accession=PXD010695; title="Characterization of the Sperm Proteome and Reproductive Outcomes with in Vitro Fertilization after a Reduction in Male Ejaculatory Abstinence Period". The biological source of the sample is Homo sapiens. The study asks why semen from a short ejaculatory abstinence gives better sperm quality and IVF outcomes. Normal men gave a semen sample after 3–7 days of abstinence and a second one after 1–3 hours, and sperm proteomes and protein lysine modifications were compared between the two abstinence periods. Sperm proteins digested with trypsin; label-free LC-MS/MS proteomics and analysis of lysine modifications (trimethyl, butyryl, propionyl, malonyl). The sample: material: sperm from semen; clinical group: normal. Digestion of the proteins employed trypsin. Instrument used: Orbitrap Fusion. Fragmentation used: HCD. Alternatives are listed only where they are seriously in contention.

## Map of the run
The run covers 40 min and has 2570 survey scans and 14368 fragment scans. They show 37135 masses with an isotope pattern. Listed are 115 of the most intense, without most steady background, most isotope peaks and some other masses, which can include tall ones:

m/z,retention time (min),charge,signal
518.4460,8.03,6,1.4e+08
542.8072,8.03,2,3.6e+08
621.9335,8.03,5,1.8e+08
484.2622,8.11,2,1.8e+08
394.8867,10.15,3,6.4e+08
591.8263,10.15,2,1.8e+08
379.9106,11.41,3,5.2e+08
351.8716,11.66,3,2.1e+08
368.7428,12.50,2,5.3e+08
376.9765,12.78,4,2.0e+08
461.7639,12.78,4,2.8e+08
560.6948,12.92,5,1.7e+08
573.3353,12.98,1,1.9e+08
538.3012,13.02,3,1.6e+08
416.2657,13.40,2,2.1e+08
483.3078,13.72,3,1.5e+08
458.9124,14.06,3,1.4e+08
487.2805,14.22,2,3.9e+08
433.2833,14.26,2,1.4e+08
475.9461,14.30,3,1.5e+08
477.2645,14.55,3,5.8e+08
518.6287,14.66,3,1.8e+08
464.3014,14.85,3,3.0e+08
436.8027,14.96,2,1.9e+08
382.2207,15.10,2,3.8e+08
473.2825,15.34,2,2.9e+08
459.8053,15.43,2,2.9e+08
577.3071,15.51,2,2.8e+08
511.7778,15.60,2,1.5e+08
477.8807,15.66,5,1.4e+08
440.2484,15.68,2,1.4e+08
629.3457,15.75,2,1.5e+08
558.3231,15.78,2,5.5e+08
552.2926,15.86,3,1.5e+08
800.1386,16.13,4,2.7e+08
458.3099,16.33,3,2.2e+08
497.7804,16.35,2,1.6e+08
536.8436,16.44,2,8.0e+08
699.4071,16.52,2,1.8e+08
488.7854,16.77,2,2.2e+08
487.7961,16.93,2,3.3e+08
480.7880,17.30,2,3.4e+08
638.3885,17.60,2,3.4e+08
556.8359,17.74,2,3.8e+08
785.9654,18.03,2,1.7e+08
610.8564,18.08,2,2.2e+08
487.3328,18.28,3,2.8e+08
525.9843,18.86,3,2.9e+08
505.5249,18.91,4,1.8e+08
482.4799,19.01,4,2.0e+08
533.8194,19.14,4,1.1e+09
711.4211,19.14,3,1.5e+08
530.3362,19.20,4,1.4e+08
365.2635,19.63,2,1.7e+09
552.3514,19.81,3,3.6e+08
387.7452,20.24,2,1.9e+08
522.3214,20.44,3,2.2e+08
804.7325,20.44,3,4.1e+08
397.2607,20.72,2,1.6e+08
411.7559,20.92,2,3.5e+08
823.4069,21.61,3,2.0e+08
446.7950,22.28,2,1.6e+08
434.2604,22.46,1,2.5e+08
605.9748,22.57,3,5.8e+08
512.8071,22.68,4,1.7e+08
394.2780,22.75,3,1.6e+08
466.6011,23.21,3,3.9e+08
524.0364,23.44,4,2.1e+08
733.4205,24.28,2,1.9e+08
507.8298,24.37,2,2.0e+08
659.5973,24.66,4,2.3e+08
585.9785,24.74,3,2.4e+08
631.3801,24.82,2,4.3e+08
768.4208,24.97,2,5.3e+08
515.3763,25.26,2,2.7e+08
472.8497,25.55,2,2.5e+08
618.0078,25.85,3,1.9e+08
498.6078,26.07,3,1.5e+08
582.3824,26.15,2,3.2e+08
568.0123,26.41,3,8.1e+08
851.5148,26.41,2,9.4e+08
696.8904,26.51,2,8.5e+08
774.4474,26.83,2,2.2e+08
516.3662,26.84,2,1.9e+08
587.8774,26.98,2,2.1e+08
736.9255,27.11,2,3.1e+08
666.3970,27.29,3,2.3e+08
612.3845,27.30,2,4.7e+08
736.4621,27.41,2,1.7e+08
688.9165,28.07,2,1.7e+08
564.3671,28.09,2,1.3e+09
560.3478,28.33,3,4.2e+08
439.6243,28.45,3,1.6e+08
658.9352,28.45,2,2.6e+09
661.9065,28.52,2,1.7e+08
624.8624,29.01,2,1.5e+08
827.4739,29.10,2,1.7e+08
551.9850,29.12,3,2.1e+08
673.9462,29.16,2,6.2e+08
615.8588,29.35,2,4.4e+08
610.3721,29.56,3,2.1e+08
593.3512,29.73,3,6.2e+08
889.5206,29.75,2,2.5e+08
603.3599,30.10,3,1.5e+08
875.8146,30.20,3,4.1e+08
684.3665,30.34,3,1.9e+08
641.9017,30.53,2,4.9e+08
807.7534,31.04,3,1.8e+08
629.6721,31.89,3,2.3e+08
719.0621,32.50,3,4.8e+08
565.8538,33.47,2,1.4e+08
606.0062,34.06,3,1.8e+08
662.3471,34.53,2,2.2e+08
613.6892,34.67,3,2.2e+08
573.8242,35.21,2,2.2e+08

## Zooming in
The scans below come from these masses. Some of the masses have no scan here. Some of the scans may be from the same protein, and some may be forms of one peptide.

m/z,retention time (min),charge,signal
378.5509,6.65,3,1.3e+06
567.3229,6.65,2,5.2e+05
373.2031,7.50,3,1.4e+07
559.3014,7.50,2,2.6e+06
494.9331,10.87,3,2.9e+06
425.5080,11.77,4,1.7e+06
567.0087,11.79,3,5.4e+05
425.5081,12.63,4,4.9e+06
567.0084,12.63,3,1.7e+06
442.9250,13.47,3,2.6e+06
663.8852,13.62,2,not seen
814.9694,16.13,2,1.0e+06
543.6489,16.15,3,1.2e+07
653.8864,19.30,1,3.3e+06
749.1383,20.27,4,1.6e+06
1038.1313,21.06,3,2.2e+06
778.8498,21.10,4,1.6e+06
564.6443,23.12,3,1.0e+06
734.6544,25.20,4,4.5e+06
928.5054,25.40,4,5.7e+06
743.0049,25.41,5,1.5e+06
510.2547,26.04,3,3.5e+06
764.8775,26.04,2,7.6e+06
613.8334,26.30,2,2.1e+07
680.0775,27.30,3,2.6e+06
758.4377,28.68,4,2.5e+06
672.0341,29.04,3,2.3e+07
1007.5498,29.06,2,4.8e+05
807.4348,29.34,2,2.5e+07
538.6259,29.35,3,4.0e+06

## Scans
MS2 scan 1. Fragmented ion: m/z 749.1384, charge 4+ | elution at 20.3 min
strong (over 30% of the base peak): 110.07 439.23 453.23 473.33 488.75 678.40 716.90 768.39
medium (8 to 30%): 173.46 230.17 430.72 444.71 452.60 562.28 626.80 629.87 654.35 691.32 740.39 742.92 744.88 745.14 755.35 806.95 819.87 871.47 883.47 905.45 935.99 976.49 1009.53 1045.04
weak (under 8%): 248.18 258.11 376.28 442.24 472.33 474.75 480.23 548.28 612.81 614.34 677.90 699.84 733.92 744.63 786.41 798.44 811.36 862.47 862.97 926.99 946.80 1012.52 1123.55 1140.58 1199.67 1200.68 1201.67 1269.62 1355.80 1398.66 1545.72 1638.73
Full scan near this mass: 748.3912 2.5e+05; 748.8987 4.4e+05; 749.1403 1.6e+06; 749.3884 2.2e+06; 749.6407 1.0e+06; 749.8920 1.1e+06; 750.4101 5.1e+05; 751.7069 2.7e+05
Putative peptide: [TMT6plex]-FYNNHAFEEQEPPEK[TMT6plex]SDPK[TMT6plex]
Posterior probability: 0.99
Other possibilities: n/a
Ion assignments: {"678.40": "y8++", "473.33": "y2+", "768.39": "b4+", "453.23": "b5++", "488.75": "b6++", "110.07": "immonium H", "883.47": "int PPEK[TMT6plex]SD", "1009.53": "y13++", "626.80": "b8++", "819.87": "b11++", "871.47": "y11++", "935.99": "y12++", "691.32": "b9++", "230.17": "tag ion", "755.35": "b10++", "744.88": "precursor-NH3++++", "742.92": "y9++", "562.28": "b7++", "745.14": "precursor-NH3++++ isotope", "452.60": "y8+++", "1045.04": "y14++", "905.45": "b5+", "629.87": "y7++", "740.39": "a4+", "976.49": "b6+", "806.95": "y10++", "654.35": "b3+", "444.71": "b5-NH3++", "1355.80": "y8+", "733.92": "y9-H2O++", "744.63": "precursor-H2O++++", "798.44": "y10-NH3++", "376.28": "y1+", "1638.73": "b11+", "811.36": "b11-NH3++", "862.97": "y11-H2O++ isotope", "926.99": "y12-H2O++", "786.41": "int PEK[TMT6plex]SD", "480.23": "b6-NH3++", "1123.55": "b7+", "258.11": "int EQ", "862.47": "y11-H2O++"}

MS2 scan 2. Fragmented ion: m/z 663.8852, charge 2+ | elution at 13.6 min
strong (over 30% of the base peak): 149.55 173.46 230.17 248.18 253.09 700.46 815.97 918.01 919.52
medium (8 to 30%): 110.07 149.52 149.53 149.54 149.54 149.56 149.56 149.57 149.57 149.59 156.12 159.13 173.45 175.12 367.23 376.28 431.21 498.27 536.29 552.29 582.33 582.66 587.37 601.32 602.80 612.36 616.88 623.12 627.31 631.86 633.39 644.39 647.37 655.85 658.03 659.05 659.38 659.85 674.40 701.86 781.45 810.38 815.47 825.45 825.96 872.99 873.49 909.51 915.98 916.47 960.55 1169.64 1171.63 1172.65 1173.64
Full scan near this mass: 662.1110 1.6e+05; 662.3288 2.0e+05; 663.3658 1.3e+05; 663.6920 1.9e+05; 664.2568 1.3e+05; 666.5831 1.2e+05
Putative peptide: [TMT6plex]-HMEPQVK[TMT6plex]
Posterior probability: 0.75
Other possibilities: n/a
Ion assignments: {"230.17": "tag ion", "700.46": "y4+", "376.28": "y1+", "627.31": "b3+", "110.07": "immonium H", "960.55": "y6+", "367.23": "b1+", "498.27": "b2+"}

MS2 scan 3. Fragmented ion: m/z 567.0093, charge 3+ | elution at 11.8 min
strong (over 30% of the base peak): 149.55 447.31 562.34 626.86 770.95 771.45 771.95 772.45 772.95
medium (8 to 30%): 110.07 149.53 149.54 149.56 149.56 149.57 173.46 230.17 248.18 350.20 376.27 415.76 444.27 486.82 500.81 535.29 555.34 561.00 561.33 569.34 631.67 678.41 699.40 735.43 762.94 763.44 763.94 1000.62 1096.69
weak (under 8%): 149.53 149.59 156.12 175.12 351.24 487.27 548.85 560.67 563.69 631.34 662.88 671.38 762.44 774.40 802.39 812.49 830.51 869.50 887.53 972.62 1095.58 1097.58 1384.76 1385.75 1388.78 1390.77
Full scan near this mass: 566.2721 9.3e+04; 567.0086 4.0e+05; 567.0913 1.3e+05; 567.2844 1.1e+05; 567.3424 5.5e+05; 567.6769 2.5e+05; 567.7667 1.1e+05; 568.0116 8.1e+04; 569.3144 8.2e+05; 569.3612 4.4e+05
Putative peptide: [TMT6plex]-NK[TMT6plex]EGLHN[Deamidated]AK[TMT6plex]
Posterior probability: 0.99
Other possibilities: n/a
Ion assignments: {"447.31": "y2+", "626.86": "b7++", "562.34": "y3+", "230.17": "tag ion", "350.20": "y4++", "561.33": "precursor-NH3+++", "569.34": "b6++", "699.40": "y4+", "110.07": "immonium H", "500.81": "b5++", "415.76": "b3++", "561.00": "precursor-H2O+++", "1000.62": "b5+", "376.27": "y1+", "444.27": "b4++", "678.41": "y8++", "869.50": "y6+", "830.51": "b3+", "887.53": "b4+", "972.62": "a5+", "812.49": "y5+", "351.24": "b2++"}

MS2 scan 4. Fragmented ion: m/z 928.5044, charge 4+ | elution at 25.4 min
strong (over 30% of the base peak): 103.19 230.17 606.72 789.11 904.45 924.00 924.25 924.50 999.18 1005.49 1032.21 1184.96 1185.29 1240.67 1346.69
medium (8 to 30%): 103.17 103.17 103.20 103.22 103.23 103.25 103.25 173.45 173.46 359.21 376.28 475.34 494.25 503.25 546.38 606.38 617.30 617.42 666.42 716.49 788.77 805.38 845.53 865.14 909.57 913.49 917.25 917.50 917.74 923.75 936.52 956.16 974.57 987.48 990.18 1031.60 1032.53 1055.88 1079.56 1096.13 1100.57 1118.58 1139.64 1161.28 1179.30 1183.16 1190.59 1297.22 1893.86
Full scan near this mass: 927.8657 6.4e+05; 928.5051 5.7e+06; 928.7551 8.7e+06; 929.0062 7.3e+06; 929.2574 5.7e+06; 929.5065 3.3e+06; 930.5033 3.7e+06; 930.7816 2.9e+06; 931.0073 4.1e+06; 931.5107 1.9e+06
Putative peptide: [TMT6plex]-EEETSVTILDSSEEDK[TMT6plex]EK[TMT6plex]EEVAAVK[TMT6plex]
Posterior probability: 0.99
Other possibilities: n/a
Ion assignments: {"924.25": "precursor-NH3++++", "924.50": "precursor-NH3++++ isotope", "789.11": "y15+++", "606.72": "y10+++", "924.00": "precursor-H2O++++", "1240.67": "y16++", "230.17": "tag ion", "1032.21": "b21+++", "1005.49": "b7+", "999.18": "b20+++", "1346.69": "b10+", "904.45": "b6+", "617.42": "y4+", "805.38": "b5+", "376.28": "y1+", "1183.16": "y15++", "1297.22": "y17++", "1118.58": "b8+", "546.38": "y3+", "956.16": "b19+++", "987.48": "b7-H2O+", "716.49": "y5+", "1055.88": "b22+++", "1139.64": "y14++", "666.42": "y8++", "909.57": "y10++", "475.34": "y2+", "359.21": "b1+", "617.30": "b3+", "936.52": "y19+++", "1190.59": "b17++", "865.14": "y17+++", "1031.60": "y12++", "845.53": "y6+", "1893.86": "b15+", "974.57": "y7+", "1079.56": "b23+++", "1096.13": "y13++", "1100.57": "b8-H2O+"}

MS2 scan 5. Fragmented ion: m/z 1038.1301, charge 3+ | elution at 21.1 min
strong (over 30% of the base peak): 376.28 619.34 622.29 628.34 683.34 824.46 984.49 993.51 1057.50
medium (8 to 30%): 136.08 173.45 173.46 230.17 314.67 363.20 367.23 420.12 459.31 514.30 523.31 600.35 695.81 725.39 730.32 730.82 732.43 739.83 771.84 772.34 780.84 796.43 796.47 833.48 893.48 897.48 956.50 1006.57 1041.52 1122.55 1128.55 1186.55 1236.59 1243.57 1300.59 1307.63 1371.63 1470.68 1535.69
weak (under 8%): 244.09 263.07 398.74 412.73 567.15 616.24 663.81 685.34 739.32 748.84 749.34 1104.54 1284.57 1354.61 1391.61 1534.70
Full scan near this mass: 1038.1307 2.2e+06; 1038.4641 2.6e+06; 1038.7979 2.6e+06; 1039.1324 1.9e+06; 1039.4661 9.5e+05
Putative peptide: [TMT6plex]-HFNPVC[Carbamidomethyl]GSDM[Oxidation]STYANEC[Carbamidomethyl]TLC[Carbamidomethyl]M[Oxidation]K[TMT6plex]
Posterior probability: 0.99
Other possibilities: n/a
Ion assignments: {"628.34": "b3+", "824.46": "b5+", "683.34": "y3+", "619.34": "y3-CH4SO+", "984.49": "b6+", "622.29": "b9++", "1057.50": "y6+", "376.28": "y1+", "993.51": "y6-CH4SO+", "1236.59": "y8-CH4SO+", "514.30": "b2+", "780.84": "b12-H2O++", "1243.57": "b9+", "230.17": "tag ion", "732.43": "y4-CH4SO+", "367.23": "b1+", "897.48": "y5+", "1307.63": "y9-CH4SO+", "695.81": "b10++", "833.48": "y5-CH4SO+", "1300.59": "y8+", "523.31": "y2+", "1371.63": "y9+", "459.31": "y2-CH4SO+", "1122.55": "y7-CH4SO+", "796.43": "y4+", "1041.52": "b7+", "1186.55": "y7+", "1128.55": "b8+", "725.39": "b4+", "796.47": "a5+", "314.67": "b3++", "739.83": "b11++ isotope", "420.12": "int C[Carbamidomethyl]GSD", "956.50": "a6+", "1470.68": "y10-CH4SO+", "600.35": "a3+", "136.08": "immonium Y", "730.82": "b11-NH3++", "1535.69": "y10+ isotope", "363.20": "b4++", "730.32": "b11-H2O++", "739.32": "b11++", "1534.70": "y10+", "263.07": "int DM[Oxidation]", "412.73": "b5++", "1354.61": "y9-NH3+", "616.24": "int PVC[Carbamidomethyl]GSD", "244.09": "int NE"}

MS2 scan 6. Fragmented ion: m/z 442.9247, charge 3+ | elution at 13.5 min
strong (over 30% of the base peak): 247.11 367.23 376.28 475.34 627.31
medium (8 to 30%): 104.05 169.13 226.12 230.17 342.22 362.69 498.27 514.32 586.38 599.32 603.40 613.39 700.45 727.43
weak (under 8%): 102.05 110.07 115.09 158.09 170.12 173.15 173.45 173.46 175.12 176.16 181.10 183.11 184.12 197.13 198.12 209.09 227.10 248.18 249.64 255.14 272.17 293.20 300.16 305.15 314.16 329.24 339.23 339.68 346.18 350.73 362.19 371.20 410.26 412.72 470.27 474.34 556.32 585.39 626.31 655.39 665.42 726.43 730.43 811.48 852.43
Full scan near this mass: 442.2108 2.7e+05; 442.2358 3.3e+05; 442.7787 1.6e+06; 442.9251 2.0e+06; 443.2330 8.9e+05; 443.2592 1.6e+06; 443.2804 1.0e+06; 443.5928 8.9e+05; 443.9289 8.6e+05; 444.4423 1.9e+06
Putative peptide: [TMT6plex]-HMEPQVK[TMT6plex]
Posterior probability: 0.99
Other possibilities: n/a
Ion assignments: {"367.23": "b1+", "475.34": "y2+", "376.28": "y1+", "627.31": "b3+", "498.27": "b2+", "230.17": "tag ion", "586.38": "y3-NH3+", "603.40": "y3+", "226.12": "int PQ", "700.45": "y4+", "342.22": "y4-NH3++", "599.32": "a3+", "104.05": "immonium M", "362.69": "b4++", "350.73": "y4++", "314.16": "b3++", "339.23": "a1+", "198.12": "int PQ-CO", "585.39": "y3-H2O+", "470.27": "a2+", "249.64": "b2++", "209.09": "int EP-H2O", "852.43": "b5+", "305.15": "b3-H2O++", "102.05": "immonium E", "227.10": "int EP", "110.07": "immonium H", "811.48": "y5-H2O+", "184.12": "b1++"}

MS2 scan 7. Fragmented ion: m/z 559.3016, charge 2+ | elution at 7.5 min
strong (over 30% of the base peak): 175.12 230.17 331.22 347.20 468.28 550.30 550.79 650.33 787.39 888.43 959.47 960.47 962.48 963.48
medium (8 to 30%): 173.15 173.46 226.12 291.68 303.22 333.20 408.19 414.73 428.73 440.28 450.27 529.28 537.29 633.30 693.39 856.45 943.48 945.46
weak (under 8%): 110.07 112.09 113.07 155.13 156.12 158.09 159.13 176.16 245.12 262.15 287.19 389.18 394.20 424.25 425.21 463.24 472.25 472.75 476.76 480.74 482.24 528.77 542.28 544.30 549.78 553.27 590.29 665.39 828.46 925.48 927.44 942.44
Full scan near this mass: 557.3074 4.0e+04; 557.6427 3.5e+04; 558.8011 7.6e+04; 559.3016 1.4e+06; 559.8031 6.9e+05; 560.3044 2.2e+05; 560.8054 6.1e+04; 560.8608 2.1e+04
Putative peptide: [TMT6plex]-THPQYSR
Posterior probability: 0.99
Other possibilities: n/a
Ion assignments: {"650.33": "y5+", "468.28": "b2+", "787.39": "y6+", "550.79": "precursor-NH3++", "550.30": "precursor-H2O++", "331.22": "b1+", "175.12": "y1+", "230.17": "tag ion", "347.20": "b4++", "440.28": "a2+", "633.30": "y5-NH3+", "693.39": "b4+", "943.48": "b6+", "226.12": "int PQ", "428.73": "b5++", "303.22": "a1+", "450.27": "b2-H2O+", "856.45": "b5+", "408.19": "y3-NH3+", "925.48": "b6-H2O+", "110.07": "immonium H", "112.09": "immonium R-NH3", "389.18": "int PQY", "828.46": "a5+", "245.12": "y2-NH3+", "665.39": "a4+", "158.09": "y1-NH3+", "425.21": "y3+", "472.75": "b6++ isotope", "463.24": "b6-H2O++", "394.20": "y6++", "262.15": "y2+", "553.27": "y4+", "472.25": "b6++"}

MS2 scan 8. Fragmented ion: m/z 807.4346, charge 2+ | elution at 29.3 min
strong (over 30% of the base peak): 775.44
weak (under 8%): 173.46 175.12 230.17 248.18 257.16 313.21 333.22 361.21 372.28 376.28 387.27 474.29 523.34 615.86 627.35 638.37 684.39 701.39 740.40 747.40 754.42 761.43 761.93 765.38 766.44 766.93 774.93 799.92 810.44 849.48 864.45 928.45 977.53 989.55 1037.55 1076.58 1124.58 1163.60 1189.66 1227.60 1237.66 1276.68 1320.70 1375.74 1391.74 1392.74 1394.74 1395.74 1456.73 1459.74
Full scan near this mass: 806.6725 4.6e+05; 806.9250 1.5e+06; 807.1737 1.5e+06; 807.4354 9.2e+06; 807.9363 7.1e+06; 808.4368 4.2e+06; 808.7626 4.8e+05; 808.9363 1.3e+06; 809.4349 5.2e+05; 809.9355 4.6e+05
Putative peptide: [TMT6plex]-M[Oxidation]ISGMYLGEIVR
Posterior probability: 0.85
Other possibilities: n/a
Ion assignments: {"775.44": "precursor-CH4SO++", "230.17": "tag ion", "175.12": "y1+", "1163.60": "b9-CH4SO+", "864.45": "b6-CH4SO+", "387.27": "y3+", "1124.58": "y10+", "701.39": "b5-CH4SO+", "1237.66": "y11+", "928.45": "b6+", "849.48": "y7+", "977.53": "b7-CH4SO+", "765.38": "b5+", "1227.60": "b9+", "257.16": "y2-NH3+", "1037.55": "y9+", "1276.68": "b10-CH4SO+"}

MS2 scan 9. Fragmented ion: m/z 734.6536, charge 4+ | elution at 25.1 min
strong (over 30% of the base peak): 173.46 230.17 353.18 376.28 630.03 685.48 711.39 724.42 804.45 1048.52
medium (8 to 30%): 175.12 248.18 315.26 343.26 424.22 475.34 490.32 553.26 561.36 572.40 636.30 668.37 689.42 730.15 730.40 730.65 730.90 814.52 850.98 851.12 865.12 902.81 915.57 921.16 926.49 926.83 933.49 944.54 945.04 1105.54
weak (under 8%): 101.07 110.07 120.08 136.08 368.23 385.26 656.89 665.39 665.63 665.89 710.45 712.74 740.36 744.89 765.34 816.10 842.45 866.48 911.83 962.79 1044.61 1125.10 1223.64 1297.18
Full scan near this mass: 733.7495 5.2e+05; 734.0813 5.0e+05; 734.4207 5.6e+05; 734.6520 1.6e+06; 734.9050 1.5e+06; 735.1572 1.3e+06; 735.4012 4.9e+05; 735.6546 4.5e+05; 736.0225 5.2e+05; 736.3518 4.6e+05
Putative peptide: [TMT6plex]-IFAQDEN[Deamidated]GINRPVC[Carbamidomethyl]SYVK[TMT6plex]PLR
Posterior probability: 0.98
Other possibilities: n/a
Ion assignments: {"630.03": "y14+++", "1048.52": "b7+", "711.39": "y16+++", "230.17": "tag ion", "724.42": "y10++", "804.45": "b5+", "865.12": "y20+++", "851.12": "b18+++", "730.90": "precursor-NH3++++ 2nd isotope", "175.12": "y1+", "343.26": "b1+", "921.16": "b20+++", "730.40": "precursor-NH3++++", "850.98": "y12-NH3++", "730.65": "precursor-NH3++++ isotope", "689.42": "b4+", "668.37": "y15+++", "933.49": "b6+", "945.04": "y14++ isotope", "1105.54": "b8+", "561.36": "b3+", "490.32": "b2+", "315.26": "a1+", "730.15": "precursor-H2O++++", "944.54": "y14++", "816.10": "y19+++", "385.26": "y3+", "136.08": "immonium Y", "101.07": "immonium Q", "1297.18": "y20++", "368.23": "y3-NH3+", "120.08": "immonium F", "1223.64": "y19++", "744.89": "b11++"}

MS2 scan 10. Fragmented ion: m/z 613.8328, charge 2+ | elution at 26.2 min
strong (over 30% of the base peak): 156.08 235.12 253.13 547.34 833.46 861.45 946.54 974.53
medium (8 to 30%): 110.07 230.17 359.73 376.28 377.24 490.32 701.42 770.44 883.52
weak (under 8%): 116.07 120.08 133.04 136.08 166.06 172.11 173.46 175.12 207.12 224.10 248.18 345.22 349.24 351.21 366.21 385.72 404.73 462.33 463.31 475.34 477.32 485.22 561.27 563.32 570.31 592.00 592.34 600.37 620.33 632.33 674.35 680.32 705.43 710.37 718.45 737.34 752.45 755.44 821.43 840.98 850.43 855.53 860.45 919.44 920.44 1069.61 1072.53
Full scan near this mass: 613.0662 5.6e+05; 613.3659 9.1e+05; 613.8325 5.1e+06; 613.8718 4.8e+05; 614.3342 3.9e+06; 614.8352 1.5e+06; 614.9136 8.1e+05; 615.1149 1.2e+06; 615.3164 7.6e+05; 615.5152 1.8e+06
Putative peptide: [TMT6plex]-FLGFC[Carbamidomethyl]PTR
Posterior probability: 0.40
Other possibilities: [TMT6plex]-LFGFC[Carbamidomethyl]PTR (confidence 0.30)
Ion assignments for the first candidate: {"547.34": "b3+", "490.32": "b2+", "377.24": "b1+", "230.17": "tag ion", "133.04": "immonium C(cam)", "349.24": "a1+", "175.12": "y1+", "462.33": "a2+", "737.34": "y6+", "120.08": "immonium F", "680.32": "y5+", "850.43": "y7+"}

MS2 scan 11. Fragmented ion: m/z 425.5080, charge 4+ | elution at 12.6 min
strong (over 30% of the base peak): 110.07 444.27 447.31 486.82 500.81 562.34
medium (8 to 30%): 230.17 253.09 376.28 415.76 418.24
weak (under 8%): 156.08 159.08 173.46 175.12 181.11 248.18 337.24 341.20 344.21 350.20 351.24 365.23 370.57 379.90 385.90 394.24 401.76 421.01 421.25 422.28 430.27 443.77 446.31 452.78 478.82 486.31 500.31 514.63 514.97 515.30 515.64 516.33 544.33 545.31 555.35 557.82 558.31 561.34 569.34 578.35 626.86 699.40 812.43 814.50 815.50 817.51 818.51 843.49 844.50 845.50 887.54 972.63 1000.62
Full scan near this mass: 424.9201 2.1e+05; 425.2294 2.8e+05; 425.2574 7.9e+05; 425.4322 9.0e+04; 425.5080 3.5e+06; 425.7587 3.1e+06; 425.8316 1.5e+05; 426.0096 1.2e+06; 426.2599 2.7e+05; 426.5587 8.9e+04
Same neutral mass as scan 3, at another charge. Recurring here: scan 3's b5++, b6++, b7++, y1+, y2+, y3+, y4+ and y4++.
Putative peptide: [TMT6plex]-NK[TMT6plex]EGLHN[Deamidated]AK[TMT6plex]
Posterior probability: 0.99
Other possibilities: n/a
Ion assignments: {"447.31": "y2+", "500.81": "b5++", "110.07": "immonium H", "444.27": "b4++", "562.34": "y3+", "376.28": "y1+", "418.24": "b7+++", "230.17": "tag ion", "415.76": "b3++", "253.09": "int HN[Deamidated]", "350.20": "y4++", "569.34": "b6++", "351.24": "b2++", "379.90": "b6+++", "421.25": "precursor-NH3++++", "544.33": "y3-H2O+", "545.31": "y3-NH3+", "421.01": "precursor-H2O++++", "626.86": "b7++", "699.40": "y4+", "887.54": "b4+", "1000.62": "b5+", "344.21": "b1+", "972.63": "a5+"}

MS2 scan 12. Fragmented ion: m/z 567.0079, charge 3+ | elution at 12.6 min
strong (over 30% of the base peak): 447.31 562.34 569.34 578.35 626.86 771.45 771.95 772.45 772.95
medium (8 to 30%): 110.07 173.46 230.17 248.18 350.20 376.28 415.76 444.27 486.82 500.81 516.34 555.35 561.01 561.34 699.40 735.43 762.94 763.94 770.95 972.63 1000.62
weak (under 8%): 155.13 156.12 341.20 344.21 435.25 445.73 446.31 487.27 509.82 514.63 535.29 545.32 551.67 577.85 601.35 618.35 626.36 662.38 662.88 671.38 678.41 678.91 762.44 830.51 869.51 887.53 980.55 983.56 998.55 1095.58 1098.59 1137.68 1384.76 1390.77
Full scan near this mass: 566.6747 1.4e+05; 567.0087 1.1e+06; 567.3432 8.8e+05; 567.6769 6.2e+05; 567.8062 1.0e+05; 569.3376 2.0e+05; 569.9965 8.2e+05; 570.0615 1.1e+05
The same neutral mass as scan 11, at another charge and at about the same time. Recurring here: that scan's b5++, b6++, b7++, y1+, y2+, y3+, y4+ and y4++.
Putative peptide: [TMT6plex]-NK[TMT6plex]EGLHN[Deamidated]AK[TMT6plex]
Posterior probability: 0.99
Other possibilities: n/a
Ion assignments: {"447.31": "y2+", "626.86": "b7++", "562.34": "y3+", "569.34": "b6++", "230.17": "tag ion", "500.81": "b5++", "561.34": "precursor-NH3+++", "350.20": "y4++", "699.40": "y4+", "561.01": "precursor-H2O+++", "110.07": "immonium H", "1000.62": "b5+", "376.28": "y1+", "444.27": "b4++", "415.76": "b3++", "972.63": "a5+", "830.51": "b3+", "869.51": "y6+", "887.53": "b4+", "662.88": "b8++ isotope", "662.38": "b8++", "344.21": "b1+", "545.32": "y3-NH3+", "678.91": "y8++ isotope", "678.41": "y8++", "435.25": "y6++", "998.55": "y7+", "1137.68": "b6+"}

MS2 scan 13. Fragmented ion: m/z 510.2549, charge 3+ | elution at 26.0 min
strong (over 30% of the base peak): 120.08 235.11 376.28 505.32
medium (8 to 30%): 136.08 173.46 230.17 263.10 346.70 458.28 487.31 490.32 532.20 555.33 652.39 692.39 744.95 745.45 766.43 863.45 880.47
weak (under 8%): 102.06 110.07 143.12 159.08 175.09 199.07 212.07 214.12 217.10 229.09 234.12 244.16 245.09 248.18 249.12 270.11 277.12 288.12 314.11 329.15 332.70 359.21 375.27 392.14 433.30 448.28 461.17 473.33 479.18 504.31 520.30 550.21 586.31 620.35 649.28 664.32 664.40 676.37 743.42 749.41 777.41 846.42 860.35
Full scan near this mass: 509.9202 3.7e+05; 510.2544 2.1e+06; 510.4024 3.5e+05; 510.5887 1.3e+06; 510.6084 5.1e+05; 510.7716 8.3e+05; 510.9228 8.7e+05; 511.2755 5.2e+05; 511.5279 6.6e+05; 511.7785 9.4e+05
Putative peptide: DFESAVNNFEK[TMT6plex]
Posterior probability: 0.99
Other possibilities: n/a
Ion assignments: {"505.32": "y2+", "235.11": "a2+", "376.28": "y1+", "120.08": "immonium F", "652.39": "y3+", "263.10": "b2+", "487.31": "y2-H2O+", "230.17": "tag ion", "532.20": "b5-H2O+", "863.45": "y5-NH3+", "880.47": "y5+", "766.43": "y4+", "550.21": "b5+", "392.14": "b3+", "461.17": "b4-H2O+", "270.11": "int ESA-H2O", "649.28": "b6+", "288.12": "int ESA", "749.41": "y4-NH3+", "229.09": "int NN", "277.12": "int FE", "102.06": "immonium E", "214.12": "int VN", "159.08": "int SA", "860.35": "b8-NH3+", "249.12": "int FE-CO", "245.09": "b2-H2O+", "479.18": "b4+", "244.16": "y2-H2O++"}

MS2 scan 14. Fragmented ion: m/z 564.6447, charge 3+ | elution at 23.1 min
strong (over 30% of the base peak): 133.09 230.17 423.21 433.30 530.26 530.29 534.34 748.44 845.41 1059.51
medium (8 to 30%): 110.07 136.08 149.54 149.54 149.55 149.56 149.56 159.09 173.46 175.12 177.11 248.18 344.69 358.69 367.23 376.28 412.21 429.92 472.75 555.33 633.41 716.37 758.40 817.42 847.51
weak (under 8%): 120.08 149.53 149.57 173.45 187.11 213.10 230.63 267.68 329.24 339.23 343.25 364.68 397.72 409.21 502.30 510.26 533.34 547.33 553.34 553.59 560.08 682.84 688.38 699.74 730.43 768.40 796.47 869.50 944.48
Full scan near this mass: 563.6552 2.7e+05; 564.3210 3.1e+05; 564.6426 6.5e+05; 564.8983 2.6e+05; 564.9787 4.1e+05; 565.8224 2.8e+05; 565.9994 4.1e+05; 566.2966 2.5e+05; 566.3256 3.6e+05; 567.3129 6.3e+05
Putative peptide: [TMT6plex]-HYWEVDVTGK[TMT6plex]
Posterior probability: 0.99
Other possibilities: n/a
Ion assignments: {"534.34": "y3+", "433.30": "y2+", "423.21": "b4++", "845.41": "b4+", "748.44": "y5+", "1059.51": "b6+", "530.26": "b6++", "530.29": "b2+", "230.17": "tag ion", "376.28": "y1+", "358.69": "b3++", "716.37": "b3+", "633.41": "y4+", "110.07": "immonium H", "159.09": "immonium W", "367.23": "b1+", "472.75": "b5++", "847.51": "y6+", "136.08": "immonium Y", "817.42": "a4+", "502.30": "a2+", "688.38": "a3+", "944.48": "b5+", "339.23": "a1+", "730.43": "y5-H2O+", "267.68": "y3++"}

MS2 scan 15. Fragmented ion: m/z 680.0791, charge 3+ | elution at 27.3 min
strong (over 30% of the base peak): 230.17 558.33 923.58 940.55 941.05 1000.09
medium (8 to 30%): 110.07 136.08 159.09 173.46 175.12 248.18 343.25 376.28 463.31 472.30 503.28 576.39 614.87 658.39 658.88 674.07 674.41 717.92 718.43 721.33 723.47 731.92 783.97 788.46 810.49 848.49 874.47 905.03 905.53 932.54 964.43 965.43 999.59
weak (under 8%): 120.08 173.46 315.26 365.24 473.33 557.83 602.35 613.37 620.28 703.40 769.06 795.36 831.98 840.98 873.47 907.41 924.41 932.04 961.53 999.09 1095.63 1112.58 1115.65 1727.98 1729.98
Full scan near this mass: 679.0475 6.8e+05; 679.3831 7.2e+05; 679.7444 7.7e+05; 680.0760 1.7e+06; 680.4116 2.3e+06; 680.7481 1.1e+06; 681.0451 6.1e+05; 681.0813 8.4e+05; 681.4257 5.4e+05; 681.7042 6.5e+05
Putative peptide: [TMT6plex]-LENK[TMT6plex]GDLSFLSK[TMT6plex]
Posterior probability: 0.99
Other possibilities: n/a
Ion assignments: {"558.33": "b6++", "230.17": "tag ion", "923.58": "y6+", "463.31": "y2+", "376.28": "y1+", "658.39": "b8++", "810.49": "y5+", "674.41": "precursor-NH3+++", "848.49": "y11++", "576.39": "y3+", "731.92": "b9++", "788.46": "b10++", "674.07": "precursor-H2O+++", "472.30": "b2+", "614.87": "b7++", "783.97": "y10++", "723.47": "y4+", "718.43": "y9-NH3++", "343.25": "b1+", "120.08": "immonium F", "1095.63": "y8+", "831.98": "b11++", "1115.65": "b6+", "315.26": "a1+"}

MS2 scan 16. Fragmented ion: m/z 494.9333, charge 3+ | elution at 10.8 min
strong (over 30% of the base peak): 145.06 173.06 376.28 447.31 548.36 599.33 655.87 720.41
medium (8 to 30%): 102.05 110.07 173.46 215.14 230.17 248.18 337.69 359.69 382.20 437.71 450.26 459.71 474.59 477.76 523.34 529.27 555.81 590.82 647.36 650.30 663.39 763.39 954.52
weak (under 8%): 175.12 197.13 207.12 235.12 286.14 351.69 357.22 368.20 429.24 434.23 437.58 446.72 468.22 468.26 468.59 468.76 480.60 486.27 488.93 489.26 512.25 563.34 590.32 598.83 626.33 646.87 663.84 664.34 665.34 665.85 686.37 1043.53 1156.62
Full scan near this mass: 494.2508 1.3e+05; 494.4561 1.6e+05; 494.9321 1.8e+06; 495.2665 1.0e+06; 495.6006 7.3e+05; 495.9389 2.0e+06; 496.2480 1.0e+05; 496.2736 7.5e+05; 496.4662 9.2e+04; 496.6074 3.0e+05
Putative peptide: none found

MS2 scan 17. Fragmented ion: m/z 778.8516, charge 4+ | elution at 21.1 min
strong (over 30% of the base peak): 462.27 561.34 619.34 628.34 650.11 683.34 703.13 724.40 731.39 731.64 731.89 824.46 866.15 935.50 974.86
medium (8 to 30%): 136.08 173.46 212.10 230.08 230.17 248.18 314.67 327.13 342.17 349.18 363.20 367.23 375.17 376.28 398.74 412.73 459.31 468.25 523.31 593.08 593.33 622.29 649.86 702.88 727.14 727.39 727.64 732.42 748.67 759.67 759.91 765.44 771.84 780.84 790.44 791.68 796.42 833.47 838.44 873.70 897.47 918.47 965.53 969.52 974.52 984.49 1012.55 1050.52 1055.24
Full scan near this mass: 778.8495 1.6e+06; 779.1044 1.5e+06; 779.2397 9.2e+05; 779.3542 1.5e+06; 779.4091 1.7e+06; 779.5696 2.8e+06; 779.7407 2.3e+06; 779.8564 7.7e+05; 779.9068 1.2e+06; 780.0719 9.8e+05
Same neutral mass as scan 5, at another charge and at about the same time. The peaks in common include scan 5's b5+, b5++, b6+, b9++, y1+, y2+, y3+ and y5+.
Putative peptide: [TMT6plex]-HFNPVC[Carbamidomethyl]GSDM[Oxidation]STYANEC[Carbamidomethyl]TLC[Carbamidomethyl]M[Oxidation]K[TMT6plex]
Posterior probability: 0.99
Other possibilities: n/a
Ion assignments: {"628.34": "b3+", "619.34": "y3-CH4SO+", "683.34": "y3+", "824.46": "b5+", "314.67": "b3++", "376.28": "y1+", "363.20": "b4++", "136.08": "immonium Y", "523.31": "y2+", "230.17": "tag ion", "459.31": "y2-CH4SO+", "622.29": "b9++", "342.17": "y3++", "780.84": "b12-H2O++", "984.49": "b6+", "367.23": "b1+", "732.42": "y4-CH4SO+", "897.47": "y5+", "833.47": "y5-CH4SO+", "375.17": "int C[Carbamidomethyl]TL", "412.73": "b5++"}

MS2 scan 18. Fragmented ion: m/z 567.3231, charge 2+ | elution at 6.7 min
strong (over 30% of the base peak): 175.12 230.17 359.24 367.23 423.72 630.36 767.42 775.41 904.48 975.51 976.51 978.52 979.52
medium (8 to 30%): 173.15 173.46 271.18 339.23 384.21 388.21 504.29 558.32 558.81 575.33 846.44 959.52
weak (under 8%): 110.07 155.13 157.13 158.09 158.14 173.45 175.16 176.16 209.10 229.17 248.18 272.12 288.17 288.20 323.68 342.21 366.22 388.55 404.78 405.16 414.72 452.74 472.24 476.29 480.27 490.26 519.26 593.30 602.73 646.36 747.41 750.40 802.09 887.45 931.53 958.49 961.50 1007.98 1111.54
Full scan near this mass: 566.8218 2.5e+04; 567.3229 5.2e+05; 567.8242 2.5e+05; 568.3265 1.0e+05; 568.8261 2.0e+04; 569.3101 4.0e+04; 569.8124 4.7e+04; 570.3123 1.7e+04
Putative peptide: [TMT6plex]-HHAAEALR
Posterior probability: 0.99
Other possibilities: n/a
Ion assignments: {"767.42": "y7+", "230.17": "tag ion", "367.23": "b1+", "175.12": "y1+", "423.72": "b6++", "359.24": "y3+", "775.41": "b5+", "630.36": "y6+", "846.44": "b6+", "388.21": "b5++", "339.23": "a1+", "558.81": "precursor-NH3++", "504.29": "b2+", "575.33": "b3+", "959.52": "b7+", "558.32": "precursor-H2O++", "384.21": "y7++", "271.18": "y2-NH3+", "646.36": "b4+", "158.09": "y1-NH3+", "476.29": "a2+", "480.27": "b7++", "272.12": "int AAE", "931.53": "a7+", "323.68": "b4++", "750.40": "y7-NH3+", "747.41": "a5+", "110.07": "immonium H", "414.72": "b6-H2O++", "342.21": "y3-NH3+", "209.10": "int HA", "288.20": "y2+"}

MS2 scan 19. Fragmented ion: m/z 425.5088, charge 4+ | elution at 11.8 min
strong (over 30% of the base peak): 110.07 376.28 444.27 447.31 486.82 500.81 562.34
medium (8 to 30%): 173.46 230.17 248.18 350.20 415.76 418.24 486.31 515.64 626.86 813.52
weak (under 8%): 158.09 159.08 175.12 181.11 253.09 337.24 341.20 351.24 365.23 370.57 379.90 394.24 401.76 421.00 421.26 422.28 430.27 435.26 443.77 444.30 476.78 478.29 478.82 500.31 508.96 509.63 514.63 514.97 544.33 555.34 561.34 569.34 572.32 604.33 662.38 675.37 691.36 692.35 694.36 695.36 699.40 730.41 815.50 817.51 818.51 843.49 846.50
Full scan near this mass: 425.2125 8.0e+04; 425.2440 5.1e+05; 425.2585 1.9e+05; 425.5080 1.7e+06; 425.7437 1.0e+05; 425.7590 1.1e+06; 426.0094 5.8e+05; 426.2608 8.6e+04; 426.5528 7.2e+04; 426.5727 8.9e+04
The same neutral mass as scan 3, at another charge and at about the same time. Recurring here: that scan's b5++, b6++, b7++, y1+, y2+, y3+, y4+ and y4++.
Putative peptide: [TMT6plex]-NK[TMT6plex]EGLHN[Deamidated]AK[TMT6plex]
Posterior probability: 0.99
Other possibilities: n/a
Ion assignments: {"110.07": "immonium H", "500.81": "b5++", "562.34": "y3+", "444.27": "b4++", "447.31": "y2+", "376.28": "y1+", "230.17": "tag ion", "418.24": "b7+++", "415.76": "b3++", "350.20": "y4++", "626.86": "b7++", "253.09": "int HN[Deamidated]", "351.24": "b2++", "699.40": "y4+", "379.90": "b6+++", "544.33": "y3-H2O+", "569.34": "b6++", "421.00": "precursor-H2O++++", "421.26": "precursor-NH3++++", "435.26": "y6++", "662.38": "b8++"}

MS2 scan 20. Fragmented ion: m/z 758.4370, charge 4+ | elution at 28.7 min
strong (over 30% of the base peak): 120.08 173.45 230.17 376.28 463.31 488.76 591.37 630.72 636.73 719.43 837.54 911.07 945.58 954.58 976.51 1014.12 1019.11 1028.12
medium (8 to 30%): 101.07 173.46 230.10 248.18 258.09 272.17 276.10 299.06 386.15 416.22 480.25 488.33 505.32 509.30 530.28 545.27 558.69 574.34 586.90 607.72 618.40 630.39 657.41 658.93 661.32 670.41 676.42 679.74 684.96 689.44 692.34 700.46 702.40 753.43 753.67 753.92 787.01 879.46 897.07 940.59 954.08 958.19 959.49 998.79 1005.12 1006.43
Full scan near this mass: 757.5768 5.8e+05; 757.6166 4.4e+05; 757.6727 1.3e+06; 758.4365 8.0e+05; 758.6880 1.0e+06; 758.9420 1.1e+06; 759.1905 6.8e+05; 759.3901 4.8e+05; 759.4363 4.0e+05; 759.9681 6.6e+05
Putative peptide: [TMT6plex]-DK[TMT6plex]K[TMT6plex]LPVGFTFSFPC[Carbamidomethyl]QQSK[TMT6plex]
Posterior probability: 0.99
Other possibilities: n/a
Ion assignments: {"976.51": "y6+", "954.58": "b11++", "945.58": "b11-H2O++", "463.31": "y2+", "488.76": "y6++", "591.37": "y3+", "376.28": "y1+", "719.43": "y4+", "120.08": "immonium F", "1028.12": "b12++", "1019.11": "b12-H2O++", "230.17": "tag ion", "837.54": "b9++", "911.07": "b10++", "636.73": "b11+++", "702.40": "y4-NH3+", "879.46": "y5+", "558.69": "b9+++", "258.09": "int PC[Carbamidomethyl]", "230.10": "int PC[Carbamidomethyl]-CO", "787.01": "b8++", "684.96": "b6++", "480.25": "y6-NH3++", "386.15": "int PC[Carbamidomethyl]Q", "607.72": "b10+++", "574.34": "y3-NH3+", "586.90": "b4++", "101.07": "immonium Q"}

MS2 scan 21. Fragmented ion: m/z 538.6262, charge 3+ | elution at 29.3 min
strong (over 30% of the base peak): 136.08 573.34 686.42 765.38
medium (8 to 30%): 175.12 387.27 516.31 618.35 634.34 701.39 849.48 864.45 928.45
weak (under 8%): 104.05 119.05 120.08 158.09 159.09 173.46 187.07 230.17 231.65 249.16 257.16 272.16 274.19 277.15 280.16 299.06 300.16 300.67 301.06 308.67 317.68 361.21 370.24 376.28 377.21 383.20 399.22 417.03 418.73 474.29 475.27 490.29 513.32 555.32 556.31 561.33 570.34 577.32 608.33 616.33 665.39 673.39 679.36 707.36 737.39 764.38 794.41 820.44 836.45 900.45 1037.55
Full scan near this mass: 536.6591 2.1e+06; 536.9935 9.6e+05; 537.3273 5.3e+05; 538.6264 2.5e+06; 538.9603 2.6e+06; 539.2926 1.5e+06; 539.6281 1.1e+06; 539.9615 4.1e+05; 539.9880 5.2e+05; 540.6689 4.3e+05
Same neutral mass as scan 8, at another charge and at about the same time. Recurring here: scan 8's b5+, b6+, y1+, y3+, y7+ and y9+.
Putative peptide: [TMT6plex]-M[Oxidation]ISGMYLGEIVR
Posterior probability: 0.99
Other possibilities: n/a
Ion assignments: {"573.34": "y5+", "765.38": "b5+", "136.08": "immonium Y", "686.42": "y6+", "928.45": "b6+", "634.34": "b4+", "849.48": "y7+", "701.39": "b5-CH4SO+", "175.12": "y1+", "864.45": "b6-CH4SO+", "387.27": "y3+", "516.31": "y4+", "737.39": "a5+", "570.34": "b4-CH4SO+", "300.16": "int LGE", "900.45": "a6+", "249.16": "int YL-CO", "257.16": "y2-NH3+", "104.05": "immonium M", "274.19": "y2+", "230.17": "tag ion", "377.21": "b1+", "490.29": "b2+", "577.32": "b3+", "1037.55": "y9+", "556.31": "y5-NH3+", "187.07": "int GE", "370.24": "y3-NH3+", "555.32": "y5-H2O+", "277.15": "int YL", "513.32": "b3-CH4SO+", "399.22": "int GEIV", "158.09": "y1-NH3+", "616.33": "b4-H2O+"}

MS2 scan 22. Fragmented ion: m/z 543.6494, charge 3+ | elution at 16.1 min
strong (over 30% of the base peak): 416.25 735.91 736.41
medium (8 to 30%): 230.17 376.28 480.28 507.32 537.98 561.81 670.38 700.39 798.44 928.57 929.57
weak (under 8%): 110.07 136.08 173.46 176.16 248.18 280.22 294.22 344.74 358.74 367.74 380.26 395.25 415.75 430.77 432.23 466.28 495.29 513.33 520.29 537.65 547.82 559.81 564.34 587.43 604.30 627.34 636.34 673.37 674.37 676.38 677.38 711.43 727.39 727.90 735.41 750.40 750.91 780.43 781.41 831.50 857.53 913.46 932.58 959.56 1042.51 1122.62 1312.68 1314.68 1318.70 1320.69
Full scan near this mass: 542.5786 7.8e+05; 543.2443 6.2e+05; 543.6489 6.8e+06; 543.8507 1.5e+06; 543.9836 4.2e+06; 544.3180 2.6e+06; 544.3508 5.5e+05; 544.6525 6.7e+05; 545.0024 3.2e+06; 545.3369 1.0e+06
Putative peptide: [TMT6plex]-K[TMT6plex]EDQYMK[TMT6plex]
Posterior probability: 0.99
Other possibilities: n/a
Ion assignments: {"416.25": "b3++", "798.44": "y4+", "230.17": "tag ion", "376.28": "y1+", "507.32": "y2+", "537.98": "precursor-NH3+++", "480.28": "b4++", "561.81": "b5++", "670.38": "y3+", "537.65": "precursor-H2O+++", "627.34": "b6++", "781.41": "y4-NH3+", "358.74": "b2++", "831.50": "b3+", "913.46": "y5+", "1042.51": "y6+", "780.43": "y4-H2O+", "959.56": "b4+", "294.22": "b1++", "1122.62": "b5+", "136.08": "immonium Y", "587.43": "b1+"}

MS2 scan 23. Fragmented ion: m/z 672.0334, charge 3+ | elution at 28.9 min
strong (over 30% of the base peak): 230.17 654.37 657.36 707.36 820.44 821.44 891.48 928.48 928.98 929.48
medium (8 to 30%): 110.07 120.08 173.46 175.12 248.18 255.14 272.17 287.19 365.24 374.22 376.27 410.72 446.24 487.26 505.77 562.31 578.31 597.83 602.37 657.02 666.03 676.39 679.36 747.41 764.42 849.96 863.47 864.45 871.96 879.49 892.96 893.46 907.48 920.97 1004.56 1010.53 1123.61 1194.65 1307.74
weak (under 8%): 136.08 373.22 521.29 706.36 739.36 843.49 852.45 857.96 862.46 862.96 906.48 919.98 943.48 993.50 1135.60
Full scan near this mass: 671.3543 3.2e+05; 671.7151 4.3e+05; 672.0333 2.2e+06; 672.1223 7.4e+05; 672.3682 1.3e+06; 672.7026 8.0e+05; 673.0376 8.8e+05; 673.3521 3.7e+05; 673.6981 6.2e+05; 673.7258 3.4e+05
Putative peptide: [TMT6plex]-ELAHMQALAEEWK[TMT6plex]
Posterior probability: 0.90
Other possibilities: n/a
Ion assignments: {"891.48": "y5+", "230.17": "tag ion", "820.44": "y4+", "1010.53": "b7+", "666.03": "precursor-H2O+++", "1123.61": "b8+", "1004.56": "y6+", "1194.65": "b9+", "597.83": "b9++", "376.27": "y1+", "446.24": "y5++", "410.72": "y4++", "562.31": "b8++", "110.07": "immonium H", "505.77": "b7++", "993.50": "b7-NH3+"}

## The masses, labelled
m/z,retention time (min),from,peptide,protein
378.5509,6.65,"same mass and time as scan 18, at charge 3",[TMT6plex]-HHAAEALR,EEF1D
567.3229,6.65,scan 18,[TMT6plex]-HHAAEALR,EEF1D
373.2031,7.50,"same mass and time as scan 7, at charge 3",[TMT6plex]-THPQYSR,HK1
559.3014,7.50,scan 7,[TMT6plex]-THPQYSR,HK1
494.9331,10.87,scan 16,not assigned,-
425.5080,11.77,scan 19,[TMT6plex]-NK[TMT6plex]EGLHN[Deamidated]AK[TMT6plex],HK1
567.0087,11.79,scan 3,[TMT6plex]-NK[TMT6plex]EGLHN[Deamidated]AK[TMT6plex],HK1
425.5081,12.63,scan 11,[TMT6plex]-NK[TMT6plex]EGLHN[Deamidated]AK[TMT6plex],HK1
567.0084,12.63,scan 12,[TMT6plex]-NK[TMT6plex]EGLHN[Deamidated]AK[TMT6plex],HK1
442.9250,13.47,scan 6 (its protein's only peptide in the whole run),[TMT6plex]-HMEPQVK[TMT6plex],DNAJC19 (rests on one peptide)
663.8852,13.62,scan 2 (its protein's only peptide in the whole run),[TMT6plex]-HMEPQVK[TMT6plex] (uncertain),"DNAJC19, if the peptide is right (rests on one peptide)"
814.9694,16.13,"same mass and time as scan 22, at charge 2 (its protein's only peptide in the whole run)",[TMT6plex]-K[TMT6plex]EDQYMK[TMT6plex],BLVRA (rests on one peptide)
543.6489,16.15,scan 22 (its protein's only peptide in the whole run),[TMT6plex]-K[TMT6plex]EDQYMK[TMT6plex],BLVRA (rests on one peptide)
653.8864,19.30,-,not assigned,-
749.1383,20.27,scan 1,[TMT6plex]-FYNNHAFEEQEPPEK[TMT6plex]SDPK[TMT6plex],SPA17
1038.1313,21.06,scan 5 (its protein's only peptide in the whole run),[TMT6plex]-HFNPVC[Carbamidomethyl]GSDM[Oxidation]STYANEC[Carbamidomethyl]TLC[Carbamidomethyl]M[Oxidation]K[TMT6plex],SPINK2 (rests on one peptide)
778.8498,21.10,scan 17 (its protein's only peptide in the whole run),[TMT6plex]-HFNPVC[Carbamidomethyl]GSDM[Oxidation]STYANEC[Carbamidomethyl]TLC[Carbamidomethyl]M[Oxidation]K[TMT6plex],SPINK2 (rests on one peptide)
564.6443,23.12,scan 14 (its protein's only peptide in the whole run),[TMT6plex]-HYWEVDVTGK[TMT6plex],TRIM21 (rests on one peptide)
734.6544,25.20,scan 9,[TMT6plex]-IFAQDEN[Deamidated]GINRPVC[Carbamidomethyl]SYVK[TMT6plex]PLR,CEP76
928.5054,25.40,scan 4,[TMT6plex]-EEETSVTILDSSEEDK[TMT6plex]EK[TMT6plex]EEVAAVK[TMT6plex],SPA17
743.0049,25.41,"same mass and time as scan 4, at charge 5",[TMT6plex]-EEETSVTILDSSEEDK[TMT6plex]EK[TMT6plex]EEVAAVK[TMT6plex],SPA17
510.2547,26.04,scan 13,DFESAVNNFEK[TMT6plex],ODAD4
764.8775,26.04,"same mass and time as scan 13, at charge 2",DFESAVNNFEK[TMT6plex],ODAD4
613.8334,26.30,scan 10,[TMT6plex]-FLGFC[Carbamidomethyl]PTR (only a guess),-
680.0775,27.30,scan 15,[TMT6plex]-LENK[TMT6plex]GDLSFLSK[TMT6plex],ODAD4
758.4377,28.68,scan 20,[TMT6plex]-DK[TMT6plex]K[TMT6plex]LPVGFTFSFPC[Carbamidomethyl]QQSK[TMT6plex],HK1
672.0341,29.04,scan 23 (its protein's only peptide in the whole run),[TMT6plex]-ELAHMQALAEEWK[TMT6plex],CEP120 (rests on one peptide)
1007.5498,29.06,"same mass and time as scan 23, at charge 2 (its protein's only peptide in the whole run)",[TMT6plex]-ELAHMQALAEEWK[TMT6plex],CEP120 (rests on one peptide)
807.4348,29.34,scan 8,[TMT6plex]-M[Oxidation]ISGMYLGEIVR,HK1 (or a close relative)
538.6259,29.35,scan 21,[TMT6plex]-M[Oxidation]ISGMYLGEIVR,HK1 (or a close relative)

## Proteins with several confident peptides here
- Scans 1 and 4: 2 peptides of Sperm surface protein Sp17 (SPA17, Q15506). These scans cover residues 68-86 and 96-120 of its 151 residues.
- Scans 3, 7, 8, 11, 12, 19, 20 and 21: 4 peptides of Hexokinase-1 (HK1, P19367). These scans cover residues 145-162, 345-353, 419-425 and 744-755 of its 917 residues. 1 of the peptides could also come from a close relative.
- Scans 13 and 15: 2 peptides of Outer dynein arm-docking complex subunit 4 (ODAD4, Q96NG3). These scans cover residues 139-150 and 452-462 of its 672 residues.